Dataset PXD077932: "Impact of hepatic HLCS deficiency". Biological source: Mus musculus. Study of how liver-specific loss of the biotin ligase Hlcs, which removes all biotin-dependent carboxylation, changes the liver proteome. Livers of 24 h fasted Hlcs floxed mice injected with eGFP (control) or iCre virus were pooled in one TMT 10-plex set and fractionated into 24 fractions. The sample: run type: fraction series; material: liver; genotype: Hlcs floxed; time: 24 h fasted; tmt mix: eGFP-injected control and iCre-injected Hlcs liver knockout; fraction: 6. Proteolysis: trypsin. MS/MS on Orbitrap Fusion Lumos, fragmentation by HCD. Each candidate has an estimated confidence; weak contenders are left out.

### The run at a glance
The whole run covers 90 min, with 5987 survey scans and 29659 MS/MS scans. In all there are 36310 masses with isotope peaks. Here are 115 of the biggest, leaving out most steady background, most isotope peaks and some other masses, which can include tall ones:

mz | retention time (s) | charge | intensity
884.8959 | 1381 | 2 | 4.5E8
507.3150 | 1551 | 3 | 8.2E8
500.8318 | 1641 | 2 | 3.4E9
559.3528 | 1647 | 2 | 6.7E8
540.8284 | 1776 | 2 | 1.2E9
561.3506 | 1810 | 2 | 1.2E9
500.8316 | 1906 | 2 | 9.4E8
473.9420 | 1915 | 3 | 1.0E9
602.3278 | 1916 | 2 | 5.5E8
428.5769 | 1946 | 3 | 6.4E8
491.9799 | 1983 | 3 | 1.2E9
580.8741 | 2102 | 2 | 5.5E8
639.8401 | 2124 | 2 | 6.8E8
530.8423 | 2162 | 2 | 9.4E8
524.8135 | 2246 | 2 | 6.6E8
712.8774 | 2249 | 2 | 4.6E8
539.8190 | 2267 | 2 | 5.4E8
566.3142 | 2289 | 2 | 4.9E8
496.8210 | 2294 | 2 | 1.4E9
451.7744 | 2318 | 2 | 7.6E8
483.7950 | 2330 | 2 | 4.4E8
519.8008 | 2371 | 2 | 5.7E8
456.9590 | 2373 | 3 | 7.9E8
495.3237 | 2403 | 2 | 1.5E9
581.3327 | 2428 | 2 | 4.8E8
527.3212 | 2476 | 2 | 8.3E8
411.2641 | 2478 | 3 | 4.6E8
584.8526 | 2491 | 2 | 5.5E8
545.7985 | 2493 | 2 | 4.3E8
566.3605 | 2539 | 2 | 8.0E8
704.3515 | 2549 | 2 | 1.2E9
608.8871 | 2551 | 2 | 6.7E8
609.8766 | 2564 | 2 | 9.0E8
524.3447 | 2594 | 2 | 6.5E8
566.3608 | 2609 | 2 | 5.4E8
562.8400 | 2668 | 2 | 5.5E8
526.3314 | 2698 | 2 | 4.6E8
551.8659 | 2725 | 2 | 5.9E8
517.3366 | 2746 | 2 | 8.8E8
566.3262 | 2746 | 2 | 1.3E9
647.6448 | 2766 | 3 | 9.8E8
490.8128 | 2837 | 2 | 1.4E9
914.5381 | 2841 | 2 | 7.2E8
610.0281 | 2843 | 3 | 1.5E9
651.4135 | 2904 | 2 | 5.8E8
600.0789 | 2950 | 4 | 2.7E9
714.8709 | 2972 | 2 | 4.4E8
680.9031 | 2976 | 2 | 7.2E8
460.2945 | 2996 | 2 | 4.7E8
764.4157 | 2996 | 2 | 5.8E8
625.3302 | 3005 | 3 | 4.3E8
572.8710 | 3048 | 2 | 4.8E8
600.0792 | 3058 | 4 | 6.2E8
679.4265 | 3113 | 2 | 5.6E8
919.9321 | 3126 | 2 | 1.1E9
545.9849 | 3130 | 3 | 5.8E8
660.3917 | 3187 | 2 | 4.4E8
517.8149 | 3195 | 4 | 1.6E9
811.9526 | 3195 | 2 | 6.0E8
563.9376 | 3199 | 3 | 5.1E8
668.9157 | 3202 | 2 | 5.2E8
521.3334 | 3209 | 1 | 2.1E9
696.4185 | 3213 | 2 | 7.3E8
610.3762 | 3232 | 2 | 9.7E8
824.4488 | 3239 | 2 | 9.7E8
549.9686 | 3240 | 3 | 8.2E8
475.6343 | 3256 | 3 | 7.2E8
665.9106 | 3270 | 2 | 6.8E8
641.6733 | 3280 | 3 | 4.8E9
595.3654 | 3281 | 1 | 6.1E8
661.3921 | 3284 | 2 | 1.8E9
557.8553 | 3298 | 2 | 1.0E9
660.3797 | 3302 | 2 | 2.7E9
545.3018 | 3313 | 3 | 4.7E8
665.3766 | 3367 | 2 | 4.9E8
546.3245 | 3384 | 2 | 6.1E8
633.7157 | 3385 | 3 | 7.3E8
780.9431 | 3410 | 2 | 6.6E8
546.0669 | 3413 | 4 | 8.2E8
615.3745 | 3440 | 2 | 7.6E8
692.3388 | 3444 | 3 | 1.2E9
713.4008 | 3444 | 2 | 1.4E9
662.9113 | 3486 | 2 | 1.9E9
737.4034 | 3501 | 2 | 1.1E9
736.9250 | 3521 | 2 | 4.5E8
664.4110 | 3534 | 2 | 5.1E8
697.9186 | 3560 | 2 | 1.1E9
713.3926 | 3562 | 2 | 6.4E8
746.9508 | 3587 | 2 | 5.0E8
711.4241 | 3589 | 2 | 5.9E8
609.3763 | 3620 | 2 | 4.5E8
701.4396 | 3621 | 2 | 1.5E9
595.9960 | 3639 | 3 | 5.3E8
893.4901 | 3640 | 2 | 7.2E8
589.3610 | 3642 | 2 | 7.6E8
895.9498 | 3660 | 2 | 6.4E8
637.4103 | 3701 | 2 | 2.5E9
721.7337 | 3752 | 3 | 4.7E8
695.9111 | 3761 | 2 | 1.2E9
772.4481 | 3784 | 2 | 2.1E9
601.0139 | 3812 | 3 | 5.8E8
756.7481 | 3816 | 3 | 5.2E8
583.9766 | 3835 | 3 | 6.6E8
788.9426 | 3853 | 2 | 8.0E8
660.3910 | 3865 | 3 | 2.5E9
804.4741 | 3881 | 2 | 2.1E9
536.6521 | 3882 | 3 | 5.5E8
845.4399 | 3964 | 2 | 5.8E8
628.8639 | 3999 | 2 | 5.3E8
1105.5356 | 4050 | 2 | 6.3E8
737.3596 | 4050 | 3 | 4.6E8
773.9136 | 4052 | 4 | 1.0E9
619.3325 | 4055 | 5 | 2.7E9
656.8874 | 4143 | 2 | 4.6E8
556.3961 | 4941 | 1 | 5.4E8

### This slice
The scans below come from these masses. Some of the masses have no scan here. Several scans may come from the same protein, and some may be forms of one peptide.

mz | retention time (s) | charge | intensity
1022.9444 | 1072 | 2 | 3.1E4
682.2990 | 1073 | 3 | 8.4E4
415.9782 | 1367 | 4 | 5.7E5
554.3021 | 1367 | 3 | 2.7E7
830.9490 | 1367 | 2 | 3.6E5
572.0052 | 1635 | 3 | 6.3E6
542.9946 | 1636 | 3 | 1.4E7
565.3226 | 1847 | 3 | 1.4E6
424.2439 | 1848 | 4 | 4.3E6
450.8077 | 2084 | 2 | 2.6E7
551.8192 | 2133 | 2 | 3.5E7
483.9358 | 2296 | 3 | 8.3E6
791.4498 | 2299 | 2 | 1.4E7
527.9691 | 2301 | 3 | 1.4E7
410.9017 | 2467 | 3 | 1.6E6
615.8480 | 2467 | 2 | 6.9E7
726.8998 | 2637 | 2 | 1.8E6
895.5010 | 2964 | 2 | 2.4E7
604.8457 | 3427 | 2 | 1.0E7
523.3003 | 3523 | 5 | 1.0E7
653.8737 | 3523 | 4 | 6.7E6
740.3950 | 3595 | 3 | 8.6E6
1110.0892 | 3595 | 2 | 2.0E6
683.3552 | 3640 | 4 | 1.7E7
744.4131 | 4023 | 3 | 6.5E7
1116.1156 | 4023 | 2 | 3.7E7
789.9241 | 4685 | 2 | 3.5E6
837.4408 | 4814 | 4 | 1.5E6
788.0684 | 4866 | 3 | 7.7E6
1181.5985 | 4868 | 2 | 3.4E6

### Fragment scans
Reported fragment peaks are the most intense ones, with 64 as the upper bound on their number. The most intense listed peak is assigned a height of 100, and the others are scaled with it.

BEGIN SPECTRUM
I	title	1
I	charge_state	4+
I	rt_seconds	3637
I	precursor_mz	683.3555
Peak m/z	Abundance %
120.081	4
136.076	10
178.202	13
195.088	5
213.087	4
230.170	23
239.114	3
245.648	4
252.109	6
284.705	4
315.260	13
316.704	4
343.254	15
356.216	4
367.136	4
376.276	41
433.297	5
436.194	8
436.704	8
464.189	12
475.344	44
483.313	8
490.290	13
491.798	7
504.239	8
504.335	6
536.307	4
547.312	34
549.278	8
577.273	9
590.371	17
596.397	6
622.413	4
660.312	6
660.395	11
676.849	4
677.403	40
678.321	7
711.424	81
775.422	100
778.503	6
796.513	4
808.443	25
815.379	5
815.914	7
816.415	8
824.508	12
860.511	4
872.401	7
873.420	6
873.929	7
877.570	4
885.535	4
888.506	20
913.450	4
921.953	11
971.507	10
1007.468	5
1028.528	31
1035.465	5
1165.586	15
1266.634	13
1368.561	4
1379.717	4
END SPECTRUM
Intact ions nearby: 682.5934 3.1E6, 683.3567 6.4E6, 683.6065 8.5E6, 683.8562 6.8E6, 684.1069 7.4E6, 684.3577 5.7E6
Sequence: [TMT6plex]-IM[Oxidation]GLDLPDGGHLTHGYMSDVK[TMT6plex]
Certainty: very strong
Marked peaks: imm Y = 136.076, internal-GH = 195.088, internal-PD = 213.087, whole tag = 230.170, internal-TH = 239.114, internal-GGH = 252.109, a1 = 315.260, b1 = 343.254, internal-DGGH = 367.136, y1 = 376.276, internal-PDGGH = 464.189, y2 = 475.344, b3-CH4SO = 483.313, b2 = 490.290, b3 = 547.312, internal-PDGGHL = 577.273, y3 = 590.371, b4-CH4SO = 596.397, b4 = 660.395, y4 = 677.403, b5-CH4SO = 711.424, b5 = 775.422, y5 = 808.443, y13(2+) = 815.914, y13(2+) 13C = 816.415, b6-CH4SO = 824.508, a6 = 860.511, y14(2+) = 873.420, y14(2+) 13C = 873.929, b6 = 888.506, y15(2+) = 921.953, y6 = 971.507, y7 = 1028.528, y8 = 1165.586, y9 = 1266.634, y10 = 1379.717

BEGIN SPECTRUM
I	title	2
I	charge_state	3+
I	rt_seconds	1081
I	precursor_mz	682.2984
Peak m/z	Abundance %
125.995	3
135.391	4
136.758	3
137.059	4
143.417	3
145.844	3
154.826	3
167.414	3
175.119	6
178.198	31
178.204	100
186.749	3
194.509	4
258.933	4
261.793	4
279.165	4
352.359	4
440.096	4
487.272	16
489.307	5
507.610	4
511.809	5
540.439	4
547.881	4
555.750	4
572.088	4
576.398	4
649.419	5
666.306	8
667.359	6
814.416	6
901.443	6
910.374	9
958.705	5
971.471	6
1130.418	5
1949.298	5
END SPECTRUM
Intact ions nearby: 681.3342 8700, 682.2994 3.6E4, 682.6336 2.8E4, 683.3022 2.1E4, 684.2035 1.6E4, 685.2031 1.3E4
Sequence: [TMT6plex]-QEPTESSM[Oxidation]EDSSTTDR
Certainty: strong
Marked peaks: y1 = 175.119, b2 = 487.272, y6 = 666.306, b4-H2O = 667.359, b5 = 814.416, b6 = 901.443, y8 = 910.374

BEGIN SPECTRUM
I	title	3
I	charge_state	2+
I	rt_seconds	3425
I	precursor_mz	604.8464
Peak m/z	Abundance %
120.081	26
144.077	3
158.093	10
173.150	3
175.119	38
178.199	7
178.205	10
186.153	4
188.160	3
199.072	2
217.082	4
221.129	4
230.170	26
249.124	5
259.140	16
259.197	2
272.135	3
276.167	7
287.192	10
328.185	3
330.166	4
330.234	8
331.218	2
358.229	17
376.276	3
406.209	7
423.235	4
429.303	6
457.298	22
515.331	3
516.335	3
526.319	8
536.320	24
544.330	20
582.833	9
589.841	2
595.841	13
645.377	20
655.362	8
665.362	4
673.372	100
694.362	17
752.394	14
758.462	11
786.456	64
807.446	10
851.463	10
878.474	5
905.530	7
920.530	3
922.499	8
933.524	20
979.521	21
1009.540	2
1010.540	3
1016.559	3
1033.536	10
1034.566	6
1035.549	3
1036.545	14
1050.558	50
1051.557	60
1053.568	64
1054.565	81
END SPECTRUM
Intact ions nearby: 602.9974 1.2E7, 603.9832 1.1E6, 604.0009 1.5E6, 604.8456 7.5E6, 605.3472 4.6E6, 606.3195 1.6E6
Sequence: [TMT6plex]-GAVSELFTR
Certainty: very strong
Marked peaks: imm F = 120.081, y1-NH3 = 158.093, y1 = 175.119, internal-SE-H2O = 199.072, internal-SE = 217.082, internal-FT-CO = 221.129, whole tag = 230.170, internal-FT = 249.124, y2-NH3 = 259.140, a1 = 259.197, y2 = 276.167, b1 = 287.192, internal-SEL = 330.166, a2 = 330.234, b2 = 358.229, y3-NH3 = 406.209, y3 = 423.235, a3 = 429.303, b3 = 457.298, a4 = 516.335, b4-H2O = 526.319, y4 = 536.320, b4 = 544.330, precursor-H2O(2+) = 595.841, a5 = 645.377, b5-H2O = 655.362, y5 = 665.362, b5 = 673.372, y6 = 752.394, a6 = 758.462, b6 = 786.456, y7 = 851.463, a7 = 905.530, y8 = 922.499, b7 = 933.524, b8-H2O = 1016.559, b8 = 1034.566

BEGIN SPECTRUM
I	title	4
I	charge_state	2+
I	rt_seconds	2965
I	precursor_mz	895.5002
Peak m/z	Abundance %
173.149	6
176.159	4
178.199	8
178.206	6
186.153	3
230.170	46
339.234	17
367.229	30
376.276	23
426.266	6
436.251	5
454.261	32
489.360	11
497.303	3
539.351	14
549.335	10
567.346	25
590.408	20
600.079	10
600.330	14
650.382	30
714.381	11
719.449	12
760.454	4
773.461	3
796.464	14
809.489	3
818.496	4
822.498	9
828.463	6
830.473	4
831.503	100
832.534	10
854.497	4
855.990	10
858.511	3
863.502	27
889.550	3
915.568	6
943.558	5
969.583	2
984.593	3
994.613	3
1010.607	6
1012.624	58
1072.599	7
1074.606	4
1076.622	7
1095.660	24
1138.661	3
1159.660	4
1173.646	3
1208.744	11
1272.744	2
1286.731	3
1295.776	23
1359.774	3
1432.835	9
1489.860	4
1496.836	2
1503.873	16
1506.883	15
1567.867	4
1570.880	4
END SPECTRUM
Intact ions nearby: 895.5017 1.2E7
Sequence: [TMT6plex]-HSLM[Oxidation]PM[Oxidation]LETLK[TMT6plex]
Certainty: very strong
Marked peaks: whole tag = 230.170, a1 = 339.234, b1 = 367.229, y1 = 376.276, a2 = 426.266, b2-H2O = 436.251, b2 = 454.261, y2 = 489.360, a3 = 539.351, b3-H2O = 549.335, b3 = 567.346, y3 = 590.408, b4-CH4SO = 650.382, b4 = 714.381, y4 = 719.449, y5 = 832.534, precursor-CH4SO(2+) = 863.502, y6-CH4SO = 915.568, y7-CH4SO = 1012.624, y7 = 1076.622, y8-CH4SO = 1159.660, y9-CH4SO = 1272.744, y10-CH4SO = 1359.774

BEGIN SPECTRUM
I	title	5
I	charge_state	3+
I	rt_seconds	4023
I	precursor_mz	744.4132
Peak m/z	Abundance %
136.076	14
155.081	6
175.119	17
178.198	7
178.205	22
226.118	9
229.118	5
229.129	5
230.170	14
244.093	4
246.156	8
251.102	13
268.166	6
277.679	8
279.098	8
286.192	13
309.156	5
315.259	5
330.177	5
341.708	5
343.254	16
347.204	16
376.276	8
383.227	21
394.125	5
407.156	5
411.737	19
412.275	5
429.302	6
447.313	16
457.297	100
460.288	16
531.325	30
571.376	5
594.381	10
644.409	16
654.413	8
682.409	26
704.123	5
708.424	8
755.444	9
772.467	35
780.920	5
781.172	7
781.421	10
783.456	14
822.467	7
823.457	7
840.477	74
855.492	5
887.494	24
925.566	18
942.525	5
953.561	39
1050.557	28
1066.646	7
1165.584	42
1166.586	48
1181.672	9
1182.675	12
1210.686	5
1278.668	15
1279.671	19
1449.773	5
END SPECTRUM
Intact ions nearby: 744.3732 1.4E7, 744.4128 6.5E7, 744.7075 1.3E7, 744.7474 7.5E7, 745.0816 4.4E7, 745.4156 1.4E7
Sequence: [TMT6plex]-LNPQTGLIDYDQLALTAR
Certainty: very strong
Marked peaks: imm Y = 136.076, y1 = 175.119, internal-PQ = 226.118, internal-ID = 229.118, y2-NH3 = 229.129, whole tag = 230.170, internal-DQ = 244.093, y2 = 246.156, internal-DY-CO = 251.102, internal-DY = 279.098, a1 = 315.259, y3-NH3 = 330.177, b1 = 343.254, y3 = 347.204, internal-DYD = 394.125, internal-YDQ = 407.156, a2 = 429.302, b2 = 457.297, y4 = 460.288, y5 = 531.325, y6 = 644.409, a4 = 654.413, b4 = 682.409, y7-NH3 = 755.444, y7 = 772.467, b5 = 783.456, b6-H2O = 822.467, b6-NH3 = 823.457, b6 = 840.477, y8 = 887.494, a7 = 925.566, b7 = 953.561, y9 = 1050.557, b8 = 1066.646, y10 = 1165.584, y10 13C = 1166.586, b9 = 1181.672, b9 13C = 1182.675, y11 = 1278.668, y11 13C = 1279.671

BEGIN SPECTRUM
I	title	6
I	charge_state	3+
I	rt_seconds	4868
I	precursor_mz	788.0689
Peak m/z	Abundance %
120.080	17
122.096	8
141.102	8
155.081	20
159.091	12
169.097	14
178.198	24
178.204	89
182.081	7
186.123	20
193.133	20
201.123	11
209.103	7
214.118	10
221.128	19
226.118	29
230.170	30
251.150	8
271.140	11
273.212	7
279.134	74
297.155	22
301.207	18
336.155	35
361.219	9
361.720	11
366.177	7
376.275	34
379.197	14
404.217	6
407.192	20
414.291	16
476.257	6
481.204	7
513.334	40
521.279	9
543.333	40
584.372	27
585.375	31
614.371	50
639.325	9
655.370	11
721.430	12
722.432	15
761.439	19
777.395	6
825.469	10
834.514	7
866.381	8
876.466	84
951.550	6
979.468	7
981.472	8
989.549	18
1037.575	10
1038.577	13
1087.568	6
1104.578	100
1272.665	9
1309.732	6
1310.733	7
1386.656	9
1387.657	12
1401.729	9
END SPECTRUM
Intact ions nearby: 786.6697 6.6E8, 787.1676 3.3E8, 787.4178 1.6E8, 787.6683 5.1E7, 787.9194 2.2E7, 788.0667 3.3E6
Sequence: [TMT6plex]-ALEAFDLDPAQWGVNVQPY
Certainty: very strong
Marked peaks: imm F = 120.080, imm W = 159.091, y1 = 182.081, whole tag = 230.170, internal-GVN = 271.140, a1 = 273.212, y2 = 279.134, internal-PAQ = 297.155, b1 = 301.207, y3 = 407.192, b2 = 414.291, b3 = 543.333, b4 = 614.371, internal-PAQWGV = 639.325, b5 = 761.439, b6 = 876.466, b7 = 989.549, b8 = 1104.578, b10 = 1272.665

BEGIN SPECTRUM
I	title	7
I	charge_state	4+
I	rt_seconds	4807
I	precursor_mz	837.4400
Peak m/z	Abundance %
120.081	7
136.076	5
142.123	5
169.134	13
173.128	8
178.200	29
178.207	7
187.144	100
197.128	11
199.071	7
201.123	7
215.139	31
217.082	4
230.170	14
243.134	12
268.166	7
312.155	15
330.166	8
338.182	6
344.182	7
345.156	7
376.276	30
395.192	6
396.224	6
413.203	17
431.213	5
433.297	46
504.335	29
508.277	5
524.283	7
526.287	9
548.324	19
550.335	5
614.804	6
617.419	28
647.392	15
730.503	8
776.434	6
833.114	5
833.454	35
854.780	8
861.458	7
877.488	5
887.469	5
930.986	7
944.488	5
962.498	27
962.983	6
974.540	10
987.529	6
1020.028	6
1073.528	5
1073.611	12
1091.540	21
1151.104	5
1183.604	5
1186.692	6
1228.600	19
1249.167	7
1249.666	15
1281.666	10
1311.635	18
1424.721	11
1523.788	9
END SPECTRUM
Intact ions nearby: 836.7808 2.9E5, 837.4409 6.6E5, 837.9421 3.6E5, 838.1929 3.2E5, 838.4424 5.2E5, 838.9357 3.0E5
Sequence: TIESILEPVAQQISHLVIM[Oxidation]HEEGEVDGK[TMT6plex]
Certainty: strong
Marked peaks: internal-SI-CO = 173.128, a2 = 187.144, b2-H2O = 197.128, internal-ES-H2O = 199.071, internal-SI = 201.123, b2 = 215.139, internal-ES = 217.082, whole tag = 230.170, internal-IE = 243.134, internal-PVA = 268.166, internal-IES-H2O = 312.155, internal-IES = 330.166, internal-ISH = 338.182, b3 = 344.182, y1 = 376.276, internal-PVAQ = 396.224, b4-H2O = 413.203, b4 = 431.213, y2 = 433.297, internal-PVAQQ = 524.283, b5-H2O = 526.287, y3 = 548.324, y9(2+) = 614.804, y4 = 647.392, y5 = 776.434, y6 = 833.454, y15-CH4SO(2+) = 930.986, y7-H2O = 944.488, y7 = 962.498, y15(2+) = 962.983, y8-H2O = 1073.528, y8 = 1091.540, y9 = 1228.600, y10-CH4SO = 1311.635, y11-CH4SO = 1424.721, y12-CH4SO = 1523.788

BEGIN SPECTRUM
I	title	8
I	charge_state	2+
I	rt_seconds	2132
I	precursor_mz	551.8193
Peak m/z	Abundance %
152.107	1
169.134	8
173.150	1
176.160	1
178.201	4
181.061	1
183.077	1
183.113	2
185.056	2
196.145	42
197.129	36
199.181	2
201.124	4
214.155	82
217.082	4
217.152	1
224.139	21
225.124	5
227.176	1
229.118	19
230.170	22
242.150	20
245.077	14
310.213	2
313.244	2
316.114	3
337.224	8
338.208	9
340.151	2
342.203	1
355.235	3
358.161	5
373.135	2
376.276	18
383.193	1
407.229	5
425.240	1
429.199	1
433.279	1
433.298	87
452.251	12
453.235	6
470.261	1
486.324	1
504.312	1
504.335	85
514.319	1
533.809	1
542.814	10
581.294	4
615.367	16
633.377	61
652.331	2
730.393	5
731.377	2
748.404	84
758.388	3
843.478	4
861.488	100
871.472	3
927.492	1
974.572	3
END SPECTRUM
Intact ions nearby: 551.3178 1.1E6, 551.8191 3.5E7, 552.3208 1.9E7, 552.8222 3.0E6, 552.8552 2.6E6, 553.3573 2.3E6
Sequence: QILDEAGK[TMT6plex]
Certainty: very strong
Marked peaks: internal-IL-CO = 199.181, internal-LD-CO = 201.124, a2 = 214.155, internal-DE-CO = 217.082, b2-H2O = 224.139, b2-NH3 = 225.124, internal-IL = 227.176, internal-LD = 229.118, whole tag = 230.170, b2 = 242.150, internal-DE = 245.077, internal-DEA = 316.114, b3-H2O = 337.224, b3-NH3 = 338.208, internal-LDE-H2O = 340.151, internal-ILD = 342.203, b3 = 355.235, internal-LDE = 358.161, internal-DEAG = 373.135, y1 = 376.276, internal-LDEA = 429.199, y2 = 433.298, b4-H2O = 452.251, b4-NH3 = 453.235, b4 = 470.261, y3-H2O = 486.324, y3 = 504.335, precursor-H2O(2+) = 542.814, b5-H2O = 581.294, y4-H2O = 615.367, y4 = 633.377, b6-H2O = 652.331, y5-H2O = 730.393, y5-NH3 = 731.377, y5 = 748.404, y6-H2O = 843.478, y6 = 861.488, y7 = 974.572

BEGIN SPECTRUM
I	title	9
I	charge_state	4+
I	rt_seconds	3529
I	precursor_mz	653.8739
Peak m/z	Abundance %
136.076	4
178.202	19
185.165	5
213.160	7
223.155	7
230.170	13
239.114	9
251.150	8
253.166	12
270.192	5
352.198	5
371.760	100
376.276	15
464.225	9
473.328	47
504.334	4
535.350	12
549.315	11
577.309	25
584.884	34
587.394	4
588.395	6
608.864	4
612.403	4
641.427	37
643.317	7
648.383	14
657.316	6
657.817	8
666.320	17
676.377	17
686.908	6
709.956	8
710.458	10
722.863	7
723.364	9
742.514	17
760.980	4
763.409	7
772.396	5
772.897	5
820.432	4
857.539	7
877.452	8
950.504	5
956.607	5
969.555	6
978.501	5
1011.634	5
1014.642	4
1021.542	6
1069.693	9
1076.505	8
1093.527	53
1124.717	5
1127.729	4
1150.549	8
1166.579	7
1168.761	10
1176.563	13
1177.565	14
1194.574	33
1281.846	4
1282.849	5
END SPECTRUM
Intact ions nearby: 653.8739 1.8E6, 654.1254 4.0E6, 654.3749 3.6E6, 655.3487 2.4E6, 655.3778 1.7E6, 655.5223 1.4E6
Sequence: RGYSLVSGGTDTHLVLVDLRPK[TMT6plex]
Certainty: very strong
Marked peaks: imm Y = 136.076, internal-LV-CO = 185.165, internal-LV = 213.160, internal-HL-CO = 223.155, whole tag = 230.170, internal-TH = 239.114, internal-HL = 251.150, internal-LR = 270.192, internal-THL = 352.198, y4(2+) = 371.760, y1 = 376.276, b4 = 464.225, y2 = 473.328, y7(2+) = 535.350, a5 = 549.315, b5 = 577.309, y8(2+) = 584.884, y3-NH3 = 612.403, y9(2+) = 641.427, a6 = 648.383, b13-H2O(2+) = 657.316, b13-H2O(2+) 13C = 657.817, b13(2+) = 666.320, b6 = 676.377, y10(2+) = 709.956, y10(2+) 13C = 710.458, b14(2+) = 722.863, b14(2+) 13C = 723.364, y4 = 742.514, b7 = 763.409, b15(2+) = 772.396, b15(2+) 13C = 772.897, b8 = 820.432, y5 = 857.539, b9 = 877.452, a10 = 950.504, y6 = 956.607, b10 = 978.501, y7 = 1069.693, b11-NH3 = 1076.505, b11 = 1093.527, a12 = 1166.579, y8 = 1168.761, b12-H2O = 1176.563, b12-H2O 13C = 1177.565, b12 = 1194.574, y9 = 1281.846, y9 13C = 1282.849

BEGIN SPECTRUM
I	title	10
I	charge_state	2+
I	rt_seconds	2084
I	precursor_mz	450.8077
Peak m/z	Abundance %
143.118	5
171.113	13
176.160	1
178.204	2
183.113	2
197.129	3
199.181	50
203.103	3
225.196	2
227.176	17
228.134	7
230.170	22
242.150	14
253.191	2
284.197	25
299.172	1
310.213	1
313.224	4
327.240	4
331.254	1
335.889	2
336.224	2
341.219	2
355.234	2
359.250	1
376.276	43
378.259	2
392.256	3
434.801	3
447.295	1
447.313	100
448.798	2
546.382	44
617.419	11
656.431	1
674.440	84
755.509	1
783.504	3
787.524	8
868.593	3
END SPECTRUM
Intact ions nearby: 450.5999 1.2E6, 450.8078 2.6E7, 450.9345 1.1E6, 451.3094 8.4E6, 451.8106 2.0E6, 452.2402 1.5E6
Sequence: ILGAVAK[TMT6plex]
Certainty: very strong
Marked peaks: internal-LG-CO = 143.118, internal-LG = 171.113, a2 = 199.181, b2 = 227.176, internal-GAV = 228.134, whole tag = 230.170, internal-LGA = 242.150, b3 = 284.197, internal-GAVA = 299.172, a4 = 327.240, internal-LGAV = 341.219, b4 = 355.234, y1-NH3 = 359.250, y1 = 376.276, y2 = 447.313, y3 = 546.382, y4 = 617.419, y5 = 674.440, y6 = 787.524

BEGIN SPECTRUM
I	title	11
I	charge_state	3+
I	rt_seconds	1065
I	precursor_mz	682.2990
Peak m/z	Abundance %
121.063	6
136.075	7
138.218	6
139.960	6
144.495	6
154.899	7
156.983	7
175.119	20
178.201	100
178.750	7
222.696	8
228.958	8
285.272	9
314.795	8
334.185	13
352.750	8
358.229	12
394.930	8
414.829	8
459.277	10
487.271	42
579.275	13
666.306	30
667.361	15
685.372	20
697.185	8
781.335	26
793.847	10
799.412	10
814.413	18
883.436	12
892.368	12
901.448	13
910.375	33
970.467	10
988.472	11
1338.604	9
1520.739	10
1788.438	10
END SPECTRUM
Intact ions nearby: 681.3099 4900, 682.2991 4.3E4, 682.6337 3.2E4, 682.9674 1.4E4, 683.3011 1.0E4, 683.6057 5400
The same precursor as scan 2 and at about the same time. Shared peaks include that scan's b2, b5, b6, y1, y6 and y8.
Sequence: [TMT6plex]-QEPTESSM[Oxidation]EDSSTTDR
Certainty: very strong
Marked peaks: y1 = 175.119, b1 = 358.229, a2 = 459.277, b2 = 487.271, y5 = 579.275, y6 = 666.306, b4-H2O = 667.361, b4 = 685.372, y7 = 781.335, b5 = 814.413, b6-H2O = 883.436, y8-H2O = 892.368, b6 = 901.448, y8 = 910.375, b7-H2O = 970.467, b7 = 988.472

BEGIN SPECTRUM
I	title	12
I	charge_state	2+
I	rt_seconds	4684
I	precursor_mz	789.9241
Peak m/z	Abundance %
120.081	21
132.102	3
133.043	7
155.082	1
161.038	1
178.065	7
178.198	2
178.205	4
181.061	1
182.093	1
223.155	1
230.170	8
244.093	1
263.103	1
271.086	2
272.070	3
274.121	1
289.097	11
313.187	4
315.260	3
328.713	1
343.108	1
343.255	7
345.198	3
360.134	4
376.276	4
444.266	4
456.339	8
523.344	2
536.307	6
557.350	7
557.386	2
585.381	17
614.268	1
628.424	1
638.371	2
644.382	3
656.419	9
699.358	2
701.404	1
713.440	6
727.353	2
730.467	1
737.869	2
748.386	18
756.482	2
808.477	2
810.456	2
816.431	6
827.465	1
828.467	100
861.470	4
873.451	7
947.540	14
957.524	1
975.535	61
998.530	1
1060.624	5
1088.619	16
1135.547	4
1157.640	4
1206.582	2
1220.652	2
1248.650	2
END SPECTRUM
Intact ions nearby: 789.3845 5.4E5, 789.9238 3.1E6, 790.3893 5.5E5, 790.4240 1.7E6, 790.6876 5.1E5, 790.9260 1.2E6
Sequence: [TMT6plex]-LLEAGDFIC[Carbamidomethyl]QAL
Certainty: very strong
Marked peaks: imm F = 120.081, y1 = 132.102, imm C(cam) = 133.043, whole tag = 230.170, internal-AGD = 244.093, internal-DF = 263.103, internal-IC[Carbamidomethyl] = 274.121, internal-C[Carbamidomethyl]Q = 289.097, y3-H2O = 313.187, a1 = 315.260, b1 = 343.255, internal-C[Carbamidomethyl]QA = 360.134, b2 = 456.339, a3 = 557.386, b3 = 585.381, a4 = 628.424, b4 = 656.419, b5 = 713.440, b6-H2O = 810.456, b6 = 828.467, a7 = 947.540, b7-H2O = 957.524, b7 = 975.535, a8 = 1060.624, b8 = 1088.619, a9 = 1220.652, b9 = 1248.650

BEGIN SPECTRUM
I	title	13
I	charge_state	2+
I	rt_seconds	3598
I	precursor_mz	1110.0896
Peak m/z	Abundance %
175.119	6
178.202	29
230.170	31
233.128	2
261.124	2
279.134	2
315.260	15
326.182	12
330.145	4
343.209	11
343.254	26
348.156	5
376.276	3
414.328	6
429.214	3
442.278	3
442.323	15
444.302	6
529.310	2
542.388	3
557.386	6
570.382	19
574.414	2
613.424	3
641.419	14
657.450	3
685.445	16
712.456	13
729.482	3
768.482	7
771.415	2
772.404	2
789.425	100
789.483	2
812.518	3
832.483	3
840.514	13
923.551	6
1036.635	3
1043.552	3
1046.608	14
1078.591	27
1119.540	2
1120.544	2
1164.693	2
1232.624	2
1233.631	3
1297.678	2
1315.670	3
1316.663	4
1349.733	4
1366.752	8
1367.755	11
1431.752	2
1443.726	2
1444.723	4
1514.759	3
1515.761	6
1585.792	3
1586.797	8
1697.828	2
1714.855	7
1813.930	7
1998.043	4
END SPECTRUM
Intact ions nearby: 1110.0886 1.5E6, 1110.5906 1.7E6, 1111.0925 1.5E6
Sequence: [TMT6plex]-LVQAAQM[Oxidation]LQSDPYSVPAR
Certainty: very strong
Marked peaks: y1 = 175.119, whole tag = 230.170, internal-PY-CO = 233.128, internal-PY = 261.124, a1 = 315.260, y3-NH3 = 326.182, internal-PYS-H2O = 330.145, y3 = 343.209, b1 = 343.254, internal-PYS = 348.156, a2 = 414.328, y4 = 442.278, b2 = 442.323, y5 = 529.310, a3 = 542.388, b3 = 570.382, a4 = 613.424, b4 = 641.419, b5 = 712.456, y7-H2O = 771.415, y7-NH3 = 772.404, y7 = 789.425, a6 = 812.518, b6 = 840.514, b7-CH4SO = 923.551, b8-CH4SO = 1036.635, y10 = 1119.540, y10 13C = 1120.544, b9-CH4SO = 1164.693, y11 = 1232.624, y11 13C = 1233.631, y12-CH4SO = 1315.670, y12-CH4SO 13C = 1316.663, b11-CH4SO = 1366.752, b11-CH4SO 13C = 1367.755, y13-CH4SO = 1443.726, y14-CH4SO = 1514.759, y15-CH4SO = 1585.792

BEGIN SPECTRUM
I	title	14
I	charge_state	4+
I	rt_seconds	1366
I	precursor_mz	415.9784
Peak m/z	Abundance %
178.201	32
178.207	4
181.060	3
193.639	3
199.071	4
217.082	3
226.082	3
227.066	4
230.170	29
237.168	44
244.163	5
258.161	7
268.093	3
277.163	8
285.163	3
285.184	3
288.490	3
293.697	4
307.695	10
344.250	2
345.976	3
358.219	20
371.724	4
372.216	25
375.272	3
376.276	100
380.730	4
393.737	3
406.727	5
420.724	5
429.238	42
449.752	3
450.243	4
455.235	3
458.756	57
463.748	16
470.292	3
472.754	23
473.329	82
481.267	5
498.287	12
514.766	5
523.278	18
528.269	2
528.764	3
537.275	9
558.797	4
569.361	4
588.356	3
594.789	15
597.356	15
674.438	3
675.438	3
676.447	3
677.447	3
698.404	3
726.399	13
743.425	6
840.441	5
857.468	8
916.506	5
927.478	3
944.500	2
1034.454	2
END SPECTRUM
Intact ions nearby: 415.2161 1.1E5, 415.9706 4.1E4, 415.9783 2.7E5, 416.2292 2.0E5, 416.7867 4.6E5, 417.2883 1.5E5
Sequence: [TMT6plex]-REVENSEDPK[TMT6plex]
Certainty: very strong
Marked peaks: b1(2+) = 193.639, internal-SE-H2O = 199.071, internal-SE = 217.082, whole tag = 230.170, y2(2+) = 237.168, b2(2+) = 258.161, b3(2+) = 307.695, b4(2+) = 372.216, y1 = 376.276, b5-NH3(2+) = 420.724, b5(2+) = 429.238, b6-H2O(2+) = 463.748, b6(2+) = 472.754, y2 = 473.329, b2-NH3 = 498.287, b7-H2O(2+) = 528.269, b7-NH3(2+) = 528.764, b7(2+) = 537.275, y3 = 588.356, b8(2+) = 594.789, b3-NH3 = 597.356, b4-NH3 = 726.399, b4 = 743.425, b5-NH3 = 840.441, b5 = 857.468, a6 = 916.506, b6-NH3 = 927.478, b6 = 944.500

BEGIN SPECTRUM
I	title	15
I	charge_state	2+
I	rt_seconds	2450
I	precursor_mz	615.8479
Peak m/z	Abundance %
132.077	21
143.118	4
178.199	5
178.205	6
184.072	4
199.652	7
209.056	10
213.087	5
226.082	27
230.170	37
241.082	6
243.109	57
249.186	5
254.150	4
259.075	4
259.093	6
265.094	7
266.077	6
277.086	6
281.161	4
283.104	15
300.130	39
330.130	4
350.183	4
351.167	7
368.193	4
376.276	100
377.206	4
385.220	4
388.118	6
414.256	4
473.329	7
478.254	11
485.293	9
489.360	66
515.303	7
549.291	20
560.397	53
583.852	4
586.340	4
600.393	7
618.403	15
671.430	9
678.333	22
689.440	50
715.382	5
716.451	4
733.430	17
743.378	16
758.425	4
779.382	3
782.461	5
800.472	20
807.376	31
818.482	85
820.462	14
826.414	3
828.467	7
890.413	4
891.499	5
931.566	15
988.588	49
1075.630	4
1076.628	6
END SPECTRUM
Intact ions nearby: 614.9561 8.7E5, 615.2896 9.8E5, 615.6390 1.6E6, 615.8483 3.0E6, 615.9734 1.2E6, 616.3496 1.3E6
Sequence: NQGIEEALK[TMT6plex]
Certainty: very strong
Marked peaks: b2-NH3 = 226.082, whole tag = 230.170, internal-EE-H2O = 241.082, b2 = 243.109, internal-EE = 259.093, b3-NH3 = 283.104, b3 = 300.130, internal-EEA = 330.130, y1 = 376.276, y2 = 489.360, y3 = 560.397, y4-H2O = 671.430, y4 = 689.440, y5-H2O = 800.472, y5 = 818.482, y6 = 931.566, y7 = 988.588

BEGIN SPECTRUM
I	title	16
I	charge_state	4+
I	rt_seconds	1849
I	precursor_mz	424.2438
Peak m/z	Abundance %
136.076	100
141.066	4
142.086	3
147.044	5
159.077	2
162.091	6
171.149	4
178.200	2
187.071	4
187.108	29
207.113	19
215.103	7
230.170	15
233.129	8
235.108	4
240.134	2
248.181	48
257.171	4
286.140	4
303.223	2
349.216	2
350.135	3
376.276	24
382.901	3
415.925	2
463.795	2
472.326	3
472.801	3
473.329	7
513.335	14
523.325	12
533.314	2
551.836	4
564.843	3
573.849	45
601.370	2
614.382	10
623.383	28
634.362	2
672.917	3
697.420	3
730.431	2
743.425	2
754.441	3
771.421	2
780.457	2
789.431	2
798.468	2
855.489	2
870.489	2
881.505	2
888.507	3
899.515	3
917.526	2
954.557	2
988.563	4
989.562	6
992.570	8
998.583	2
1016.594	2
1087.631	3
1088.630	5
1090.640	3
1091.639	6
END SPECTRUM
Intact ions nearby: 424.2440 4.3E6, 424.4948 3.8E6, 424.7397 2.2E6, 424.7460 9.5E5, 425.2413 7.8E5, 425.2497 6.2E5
Sequence: [TMT6plex]-YADVVTTTTHK[TMT6plex]
Certainty: very strong
Marked peaks: imm Y = 136.076, whole tag = 230.170, y2(2+) = 257.171, internal-ADV = 286.140, y4-H2O(2+) = 349.216, y1 = 376.276, y2 = 513.335, y3 = 614.382, y4-H2O = 697.420, y5-H2O = 798.468, y6-H2O = 899.515, y6 = 917.526, y7-H2O = 998.583, y7 = 1016.594

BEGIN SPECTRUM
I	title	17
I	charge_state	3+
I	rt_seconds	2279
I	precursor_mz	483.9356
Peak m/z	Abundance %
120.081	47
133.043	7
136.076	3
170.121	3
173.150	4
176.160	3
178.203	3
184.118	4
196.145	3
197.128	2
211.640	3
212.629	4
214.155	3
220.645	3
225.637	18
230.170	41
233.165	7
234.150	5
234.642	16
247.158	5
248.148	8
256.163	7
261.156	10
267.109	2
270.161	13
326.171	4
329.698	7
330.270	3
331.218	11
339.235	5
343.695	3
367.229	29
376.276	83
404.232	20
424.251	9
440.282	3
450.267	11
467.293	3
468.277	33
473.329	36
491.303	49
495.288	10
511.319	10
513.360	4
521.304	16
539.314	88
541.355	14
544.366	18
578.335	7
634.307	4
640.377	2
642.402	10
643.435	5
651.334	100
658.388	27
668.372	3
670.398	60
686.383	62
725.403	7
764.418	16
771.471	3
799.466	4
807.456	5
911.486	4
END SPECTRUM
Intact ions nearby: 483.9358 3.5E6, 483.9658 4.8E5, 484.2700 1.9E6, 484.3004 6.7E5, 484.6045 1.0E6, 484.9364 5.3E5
Sequence: [TMT6plex]-HTAFIC[Carbamidomethyl]DK[TMT6plex]
Certainty: very strong
Marked peaks: imm F = 120.081, imm C(cam) = 133.043, b1(2+) = 184.118, b2-H2O(2+) = 225.637, whole tag = 230.170, b2(2+) = 234.642, b3-H2O(2+) = 261.156, b3(2+) = 270.161, y3(2+) = 326.171, a1 = 339.235, b4(2+) = 343.695, b1 = 367.229, y1 = 376.276, a2 = 440.282, b2-H2O = 450.267, b2 = 468.277, y2 = 491.303, a3 = 511.319, b3-H2O = 521.304, b3 = 539.314, y3-NH3 = 634.307, y3 = 651.334, a4 = 658.388, b4-H2O = 668.372, b4 = 686.383, precursor(2+) = 725.403, y4 = 764.418, a5 = 771.471, b5 = 799.466, y5 = 911.486

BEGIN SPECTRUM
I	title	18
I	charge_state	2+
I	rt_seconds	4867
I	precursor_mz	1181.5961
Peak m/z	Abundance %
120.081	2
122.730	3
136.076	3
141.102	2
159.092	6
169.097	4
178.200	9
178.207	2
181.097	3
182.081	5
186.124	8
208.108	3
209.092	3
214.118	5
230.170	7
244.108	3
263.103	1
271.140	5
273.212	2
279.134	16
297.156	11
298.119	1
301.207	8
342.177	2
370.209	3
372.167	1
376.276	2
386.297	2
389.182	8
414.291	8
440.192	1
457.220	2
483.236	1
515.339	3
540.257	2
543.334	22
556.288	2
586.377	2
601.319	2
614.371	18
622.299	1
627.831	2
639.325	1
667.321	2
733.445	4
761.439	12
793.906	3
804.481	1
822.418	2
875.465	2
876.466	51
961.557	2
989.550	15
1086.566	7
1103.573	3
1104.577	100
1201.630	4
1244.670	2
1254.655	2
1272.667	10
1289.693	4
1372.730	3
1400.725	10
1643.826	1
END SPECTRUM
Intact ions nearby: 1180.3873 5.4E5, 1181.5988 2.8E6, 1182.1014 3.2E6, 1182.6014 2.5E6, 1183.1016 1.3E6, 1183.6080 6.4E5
Same neutral mass as scan 6, at another charge and at about the same time. Recurring here: that scan's b4, b5, b6, b7, b8, b10, y1 and y2.
Sequence: [TMT6plex]-ALEAFDLDPAQWGVNVQPY
Certainty: very strong
Marked peaks: imm F = 120.081, imm Y = 136.076, internal-PA-CO = 141.102, imm W = 159.092, internal-PA = 169.097, y1 = 182.081, internal-VN-CO = 186.124, internal-VN = 214.118, whole tag = 230.170, internal-WG = 244.108, internal-FD = 263.103, internal-GVN = 271.140, a1 = 273.212, y2 = 279.134, internal-PAQ = 297.156, b1 = 301.207, internal-NVQ = 342.177, internal-GVNV = 370.209, internal-QWG = 372.167, a2 = 386.297, y3-H2O = 389.182, b2 = 414.291, internal-WGVN = 457.220, internal-PAQW = 483.236, a3 = 515.339, internal-PAQWG = 540.257, b3 = 543.334, a4 = 586.377, b4 = 614.371, internal-PAQWGV = 639.325, a5 = 733.445, b5 = 761.439, b6 = 876.466, a7 = 961.557, b7 = 989.550, b8-H2O = 1086.566, b8 = 1104.577, b9 = 1201.630, a10 = 1244.670, b10-H2O = 1254.655, b10 = 1272.667, a11 = 1372.730, b11 = 1400.725, b13 = 1643.826

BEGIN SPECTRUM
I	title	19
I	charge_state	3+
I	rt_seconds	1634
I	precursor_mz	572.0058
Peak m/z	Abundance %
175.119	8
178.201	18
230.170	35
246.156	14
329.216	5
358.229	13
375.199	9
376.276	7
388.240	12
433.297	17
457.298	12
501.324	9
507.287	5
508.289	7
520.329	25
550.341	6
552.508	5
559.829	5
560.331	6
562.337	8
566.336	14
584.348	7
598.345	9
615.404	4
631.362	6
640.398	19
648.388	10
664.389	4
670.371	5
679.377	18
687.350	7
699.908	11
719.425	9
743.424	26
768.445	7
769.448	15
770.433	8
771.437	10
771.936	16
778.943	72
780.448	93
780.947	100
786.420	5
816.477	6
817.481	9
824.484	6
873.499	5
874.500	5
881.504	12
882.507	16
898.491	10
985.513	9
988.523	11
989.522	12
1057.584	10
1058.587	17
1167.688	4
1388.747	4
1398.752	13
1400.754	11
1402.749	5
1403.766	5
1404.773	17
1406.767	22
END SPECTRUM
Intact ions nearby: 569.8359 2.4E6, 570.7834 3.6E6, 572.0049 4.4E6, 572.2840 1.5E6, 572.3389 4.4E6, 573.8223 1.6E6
Sequence: [TMT6plex]-SALRPSGPAQSGK[TMT6plex]
Certainty: very strong
Marked peaks: whole tag = 230.170, b4(2+) = 329.216, y1 = 376.276, b2 = 388.240, y2 = 433.297, b3 = 501.324, y3 = 520.329, y10-H2O(2+) = 598.345, y4-NH3 = 631.362, b4-NH3 = 640.398, y4 = 648.388, y5 = 719.425, y6 = 816.477, b6-NH3 = 824.484, y7 = 873.499, y7 13C = 874.500, b7-NH3 = 881.504, y9 = 1057.584

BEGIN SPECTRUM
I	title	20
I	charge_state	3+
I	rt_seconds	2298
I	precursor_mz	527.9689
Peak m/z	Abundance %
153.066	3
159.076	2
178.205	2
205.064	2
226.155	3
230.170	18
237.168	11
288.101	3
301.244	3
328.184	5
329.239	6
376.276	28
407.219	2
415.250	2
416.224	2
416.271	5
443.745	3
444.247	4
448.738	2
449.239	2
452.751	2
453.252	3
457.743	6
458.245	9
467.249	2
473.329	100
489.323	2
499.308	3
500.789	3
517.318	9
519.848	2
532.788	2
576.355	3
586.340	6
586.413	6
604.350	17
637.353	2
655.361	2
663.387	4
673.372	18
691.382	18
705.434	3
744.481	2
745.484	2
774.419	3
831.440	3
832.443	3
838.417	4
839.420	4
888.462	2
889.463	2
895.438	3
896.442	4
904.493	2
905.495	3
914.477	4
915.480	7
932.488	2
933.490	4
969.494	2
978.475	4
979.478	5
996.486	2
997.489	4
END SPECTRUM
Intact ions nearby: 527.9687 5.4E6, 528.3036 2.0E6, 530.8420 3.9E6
Sequence: [TMT6plex]-VSTSSM[Oxidation]GTLPK[TMT6plex]
Certainty: very strong
Marked peaks: internal-GT = 159.076, internal-M[Oxidation]G = 205.064, whole tag = 230.170, y2(2+) = 237.168, a1 = 301.244, b1 = 329.239, y1 = 376.276, b2 = 416.271, y2 = 473.329, a3 = 489.323, b3-H2O = 499.308, b3 = 517.318, a4 = 576.355, b4-H2O = 586.340, y3 = 586.413, b4 = 604.350, a5 = 663.387, b5-H2O = 673.372, b5 = 691.382, y5 = 744.481, b6-CH4SO = 774.419, b7-CH4SO = 831.440, b7-CH4SO 13C = 832.443, b6 = 838.417, b6 13C = 839.420, b7 = 895.438, b8-CH4SO = 932.488, b8-H2O = 978.475, b8 = 996.486

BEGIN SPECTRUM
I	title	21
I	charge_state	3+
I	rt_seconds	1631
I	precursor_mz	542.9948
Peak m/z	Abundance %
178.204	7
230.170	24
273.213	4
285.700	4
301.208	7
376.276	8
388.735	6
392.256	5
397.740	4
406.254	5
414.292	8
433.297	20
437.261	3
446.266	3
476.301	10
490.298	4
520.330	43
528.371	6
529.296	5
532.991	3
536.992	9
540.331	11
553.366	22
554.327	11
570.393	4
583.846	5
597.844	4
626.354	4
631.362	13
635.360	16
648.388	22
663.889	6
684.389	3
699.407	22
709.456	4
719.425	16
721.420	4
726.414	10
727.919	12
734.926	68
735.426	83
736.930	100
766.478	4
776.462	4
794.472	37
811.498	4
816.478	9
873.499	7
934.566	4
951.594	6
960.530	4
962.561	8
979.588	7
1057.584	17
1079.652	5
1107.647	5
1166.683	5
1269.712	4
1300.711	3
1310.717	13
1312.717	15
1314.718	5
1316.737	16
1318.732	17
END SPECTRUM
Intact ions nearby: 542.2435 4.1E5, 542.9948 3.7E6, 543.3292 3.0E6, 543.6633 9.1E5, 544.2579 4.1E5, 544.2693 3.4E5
Relative to scan 19, the neutral mass is about 87.03 Da lighter. The two peak together, so the shorter may have broken off the longer in the ion source. Recurring here: scan 19's y1, y2, y3, y4, y5, y6, y7 and y9. Moved by the same mass, divided by the ion's charge: scan 19's b2 to 301.208 (b1 here), b3 to 414.292 (b2 here), b4(2+) to 285.700 (b3(2+) here).
Sequence: [TMT6plex]-ALRPSGPAQSGK[TMT6plex]
Certainty: very strong
Marked peaks: whole tag = 230.170, a1 = 273.213, b3(2+) = 285.700, b1 = 301.208, y1 = 376.276, b6-NH3(2+) = 397.740, b6(2+) = 406.254, b2 = 414.292, y2 = 433.297, b7-NH3(2+) = 446.266, b8(2+) = 490.298, y3 = 520.330, y9(2+) = 529.296, precursor-H2O(3+) = 536.992, b3-NH3 = 553.366, b9(2+) = 554.327, b3 = 570.393, b10(2+) = 597.844, b11(2+) = 626.354, y4-NH3 = 631.362, y4 = 648.388, y11(2+) = 663.889, y5 = 719.425, b6-NH3 = 794.472, b6 = 811.498, y6 = 816.478, y7 = 873.499, a8 = 951.594, y8 = 960.530, b8-NH3 = 962.561, b8 = 979.588, y9 = 1057.584, a9 = 1079.652, b9 = 1107.647

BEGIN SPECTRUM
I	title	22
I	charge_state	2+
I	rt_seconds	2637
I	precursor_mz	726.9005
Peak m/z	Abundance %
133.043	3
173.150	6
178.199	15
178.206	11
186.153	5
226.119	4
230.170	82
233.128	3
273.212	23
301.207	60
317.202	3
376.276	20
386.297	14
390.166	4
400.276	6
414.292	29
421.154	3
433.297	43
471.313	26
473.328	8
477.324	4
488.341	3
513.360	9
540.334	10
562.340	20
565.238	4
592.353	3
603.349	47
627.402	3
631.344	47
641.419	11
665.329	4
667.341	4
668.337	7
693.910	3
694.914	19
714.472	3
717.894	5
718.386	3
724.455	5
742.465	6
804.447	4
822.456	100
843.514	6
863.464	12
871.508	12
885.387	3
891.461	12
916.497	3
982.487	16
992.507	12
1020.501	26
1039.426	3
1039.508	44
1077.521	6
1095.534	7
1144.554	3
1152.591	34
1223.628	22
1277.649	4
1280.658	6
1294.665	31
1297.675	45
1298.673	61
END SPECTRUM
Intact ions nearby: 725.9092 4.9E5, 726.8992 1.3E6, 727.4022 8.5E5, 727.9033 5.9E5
Sequence: [TMT6plex]-ALGC[Carbamidomethyl]PYEGK[TMT6plex]
Certainty: very strong
Marked peaks: imm C(cam) = 133.043, whole tag = 230.170, a1 = 273.212, b1 = 301.207, y1 = 376.276, a2 = 386.297, internal-PYE = 390.166, b2 = 414.292, internal-C[Carbamidomethyl]PY = 421.154, y2 = 433.297, b3 = 471.313, y3 = 562.340, a4 = 603.349, b4 = 631.344, precursor-H2O(2+) = 717.894, precursor-NH3(2+) = 718.386, y5-H2O = 804.447, y5 = 822.456, a6 = 863.464, b6 = 891.461, y6 = 982.487, a7 = 992.507, b7 = 1020.501, y7 = 1039.508, b8 = 1077.521, y8 = 1152.591

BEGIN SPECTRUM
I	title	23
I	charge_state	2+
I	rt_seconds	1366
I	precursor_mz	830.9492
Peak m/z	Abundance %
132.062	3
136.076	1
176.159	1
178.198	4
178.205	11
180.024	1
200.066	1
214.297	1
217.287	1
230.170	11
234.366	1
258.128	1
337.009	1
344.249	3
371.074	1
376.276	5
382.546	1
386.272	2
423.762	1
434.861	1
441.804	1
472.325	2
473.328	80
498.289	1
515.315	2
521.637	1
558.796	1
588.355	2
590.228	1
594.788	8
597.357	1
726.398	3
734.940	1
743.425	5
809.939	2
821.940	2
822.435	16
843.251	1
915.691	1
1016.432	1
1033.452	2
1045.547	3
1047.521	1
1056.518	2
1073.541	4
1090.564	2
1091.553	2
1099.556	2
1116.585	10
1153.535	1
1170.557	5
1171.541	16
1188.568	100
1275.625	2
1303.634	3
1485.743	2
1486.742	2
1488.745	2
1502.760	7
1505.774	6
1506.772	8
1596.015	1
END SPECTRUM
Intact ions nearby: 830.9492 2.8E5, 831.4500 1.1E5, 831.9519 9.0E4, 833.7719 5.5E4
Same neutral mass as scan 14, in a different charge state and at about the same time. Shared peaks include that scan's b4, b8(2+), y1, y2 and y3.
Sequence: [TMT6plex]-REVENSEDPK[TMT6plex]
Certainty: very strong
Marked peaks: whole tag = 230.170, y1 = 376.276, b1 = 386.272, y2 = 473.328, b2-NH3 = 498.289, b2 = 515.315, y3 = 588.355, b8(2+) = 594.788, b3-NH3 = 597.357, b4-NH3 = 726.398, b4 = 743.425, precursor-H2O(2+) = 821.940, precursor-NH3(2+) = 822.435, a7 = 1045.547, y7 = 1047.521, b7-NH3 = 1056.518, b7 = 1073.541, b8-H2O = 1170.557, b8-NH3 = 1171.541, b8 = 1188.568, y9 = 1275.625

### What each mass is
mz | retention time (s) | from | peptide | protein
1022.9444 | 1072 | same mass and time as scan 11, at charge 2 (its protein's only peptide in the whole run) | [TMT6plex]-QEPTESSM[Oxidation]EDSSTTDR | Btaf1 (rests on one peptide)
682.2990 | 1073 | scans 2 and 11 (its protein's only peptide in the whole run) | [TMT6plex]-QEPTESSM[Oxidation]EDSSTTDR | Btaf1 (rests on one peptide)
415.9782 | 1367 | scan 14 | [TMT6plex]-REVENSEDPK[TMT6plex] | Vcl
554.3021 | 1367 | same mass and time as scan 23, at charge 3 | [TMT6plex]-REVENSEDPK[TMT6plex] | Vcl
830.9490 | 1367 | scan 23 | [TMT6plex]-REVENSEDPK[TMT6plex] | Vcl
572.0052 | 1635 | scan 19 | [TMT6plex]-SALRPSGPAQSGK[TMT6plex] | Ppcs
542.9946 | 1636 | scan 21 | [TMT6plex]-ALRPSGPAQSGK[TMT6plex] | Ppcs
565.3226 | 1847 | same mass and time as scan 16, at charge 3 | [TMT6plex]-YADVVTTTTHK[TMT6plex] | Shmt2
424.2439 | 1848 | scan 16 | [TMT6plex]-YADVVTTTTHK[TMT6plex] | Shmt2
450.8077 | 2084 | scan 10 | ILGAVAK[TMT6plex] | Vcl
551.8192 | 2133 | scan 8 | QILDEAGK[TMT6plex] | Vcl
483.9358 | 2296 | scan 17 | [TMT6plex]-HTAFIC[Carbamidomethyl]DK[TMT6plex] | Ppcs
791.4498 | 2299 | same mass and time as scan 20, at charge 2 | [TMT6plex]-VSTSSM[Oxidation]GTLPK[TMT6plex] | Hmgcl
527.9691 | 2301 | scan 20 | [TMT6plex]-VSTSSM[Oxidation]GTLPK[TMT6plex] | Hmgcl
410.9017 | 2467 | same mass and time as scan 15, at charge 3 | NQGIEEALK[TMT6plex] | Vcl
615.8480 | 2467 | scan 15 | NQGIEEALK[TMT6plex] | Vcl
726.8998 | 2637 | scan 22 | [TMT6plex]-ALGC[Carbamidomethyl]PYEGK[TMT6plex] | Hmgcl
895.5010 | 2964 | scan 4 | [TMT6plex]-HSLM[Oxidation]PM[Oxidation]LETLK[TMT6plex] | Apoa1
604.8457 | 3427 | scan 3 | [TMT6plex]-GAVSELFTR | Hmgcl
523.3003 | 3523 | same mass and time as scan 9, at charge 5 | RGYSLVSGGTDTHLVLVDLRPK[TMT6plex] | Shmt2
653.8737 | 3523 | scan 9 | RGYSLVSGGTDTHLVLVDLRPK[TMT6plex] | Shmt2
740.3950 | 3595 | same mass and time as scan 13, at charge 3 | [TMT6plex]-LVQAAQM[Oxidation]LQSDPYSVPAR | Vcl
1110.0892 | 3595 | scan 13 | [TMT6plex]-LVQAAQM[Oxidation]LQSDPYSVPAR | Vcl
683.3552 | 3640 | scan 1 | [TMT6plex]-IM[Oxidation]GLDLPDGGHLTHGYMSDVK[TMT6plex] | Shmt2
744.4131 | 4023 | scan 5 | [TMT6plex]-LNPQTGLIDYDQLALTAR | Shmt2
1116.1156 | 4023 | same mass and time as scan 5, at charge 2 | [TMT6plex]-LNPQTGLIDYDQLALTAR | Shmt2
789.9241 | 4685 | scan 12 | [TMT6plex]-LLEAGDFIC[Carbamidomethyl]QAL | Hmgcl
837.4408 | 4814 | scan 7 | TIESILEPVAQQISHLVIM[Oxidation]HEEGEVDGK[TMT6plex] | Vcl
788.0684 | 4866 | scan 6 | [TMT6plex]-ALEAFDLDPAQWGVNVQPY | Shmt2
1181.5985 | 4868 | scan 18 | [TMT6plex]-ALEAFDLDPAQWGVNVQPY | Shmt2

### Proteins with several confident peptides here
- Scans 1, 5, 6, 9, 16 and 18: 5 peptides of Serine hydroxymethyltransferase, mitochondrial (Shmt2, Q9CZN7). These scans cover residues 123-141, 161-181, 197-214, 270-280 and 368-389 of its 504 residues.
- Scans 3, 12, 20 and 22: 4 peptides of Hydroxymethylglutaryl-CoA lyase, mitochondrial (Hmgcl, P38060). These scans cover residues 21-31, 128-136, 171-179 and 299-310 of its 325 residues.
- Scans 7, 8, 10, 13, 14, 15 and 23: 6 peptides of Vinculin (Vcl, Q64727). These scans cover residues 8-35, 88-105, 220-228, 301-308, 769-778 and 824-830 of its 1066 residues.
- Scans 17, 19 and 21: 3 peptides of Phosphopantothenate--cysteine ligase (Ppcs, Q8VDG5). These scans cover residues 103-115 and 303-310 of its 311 residues.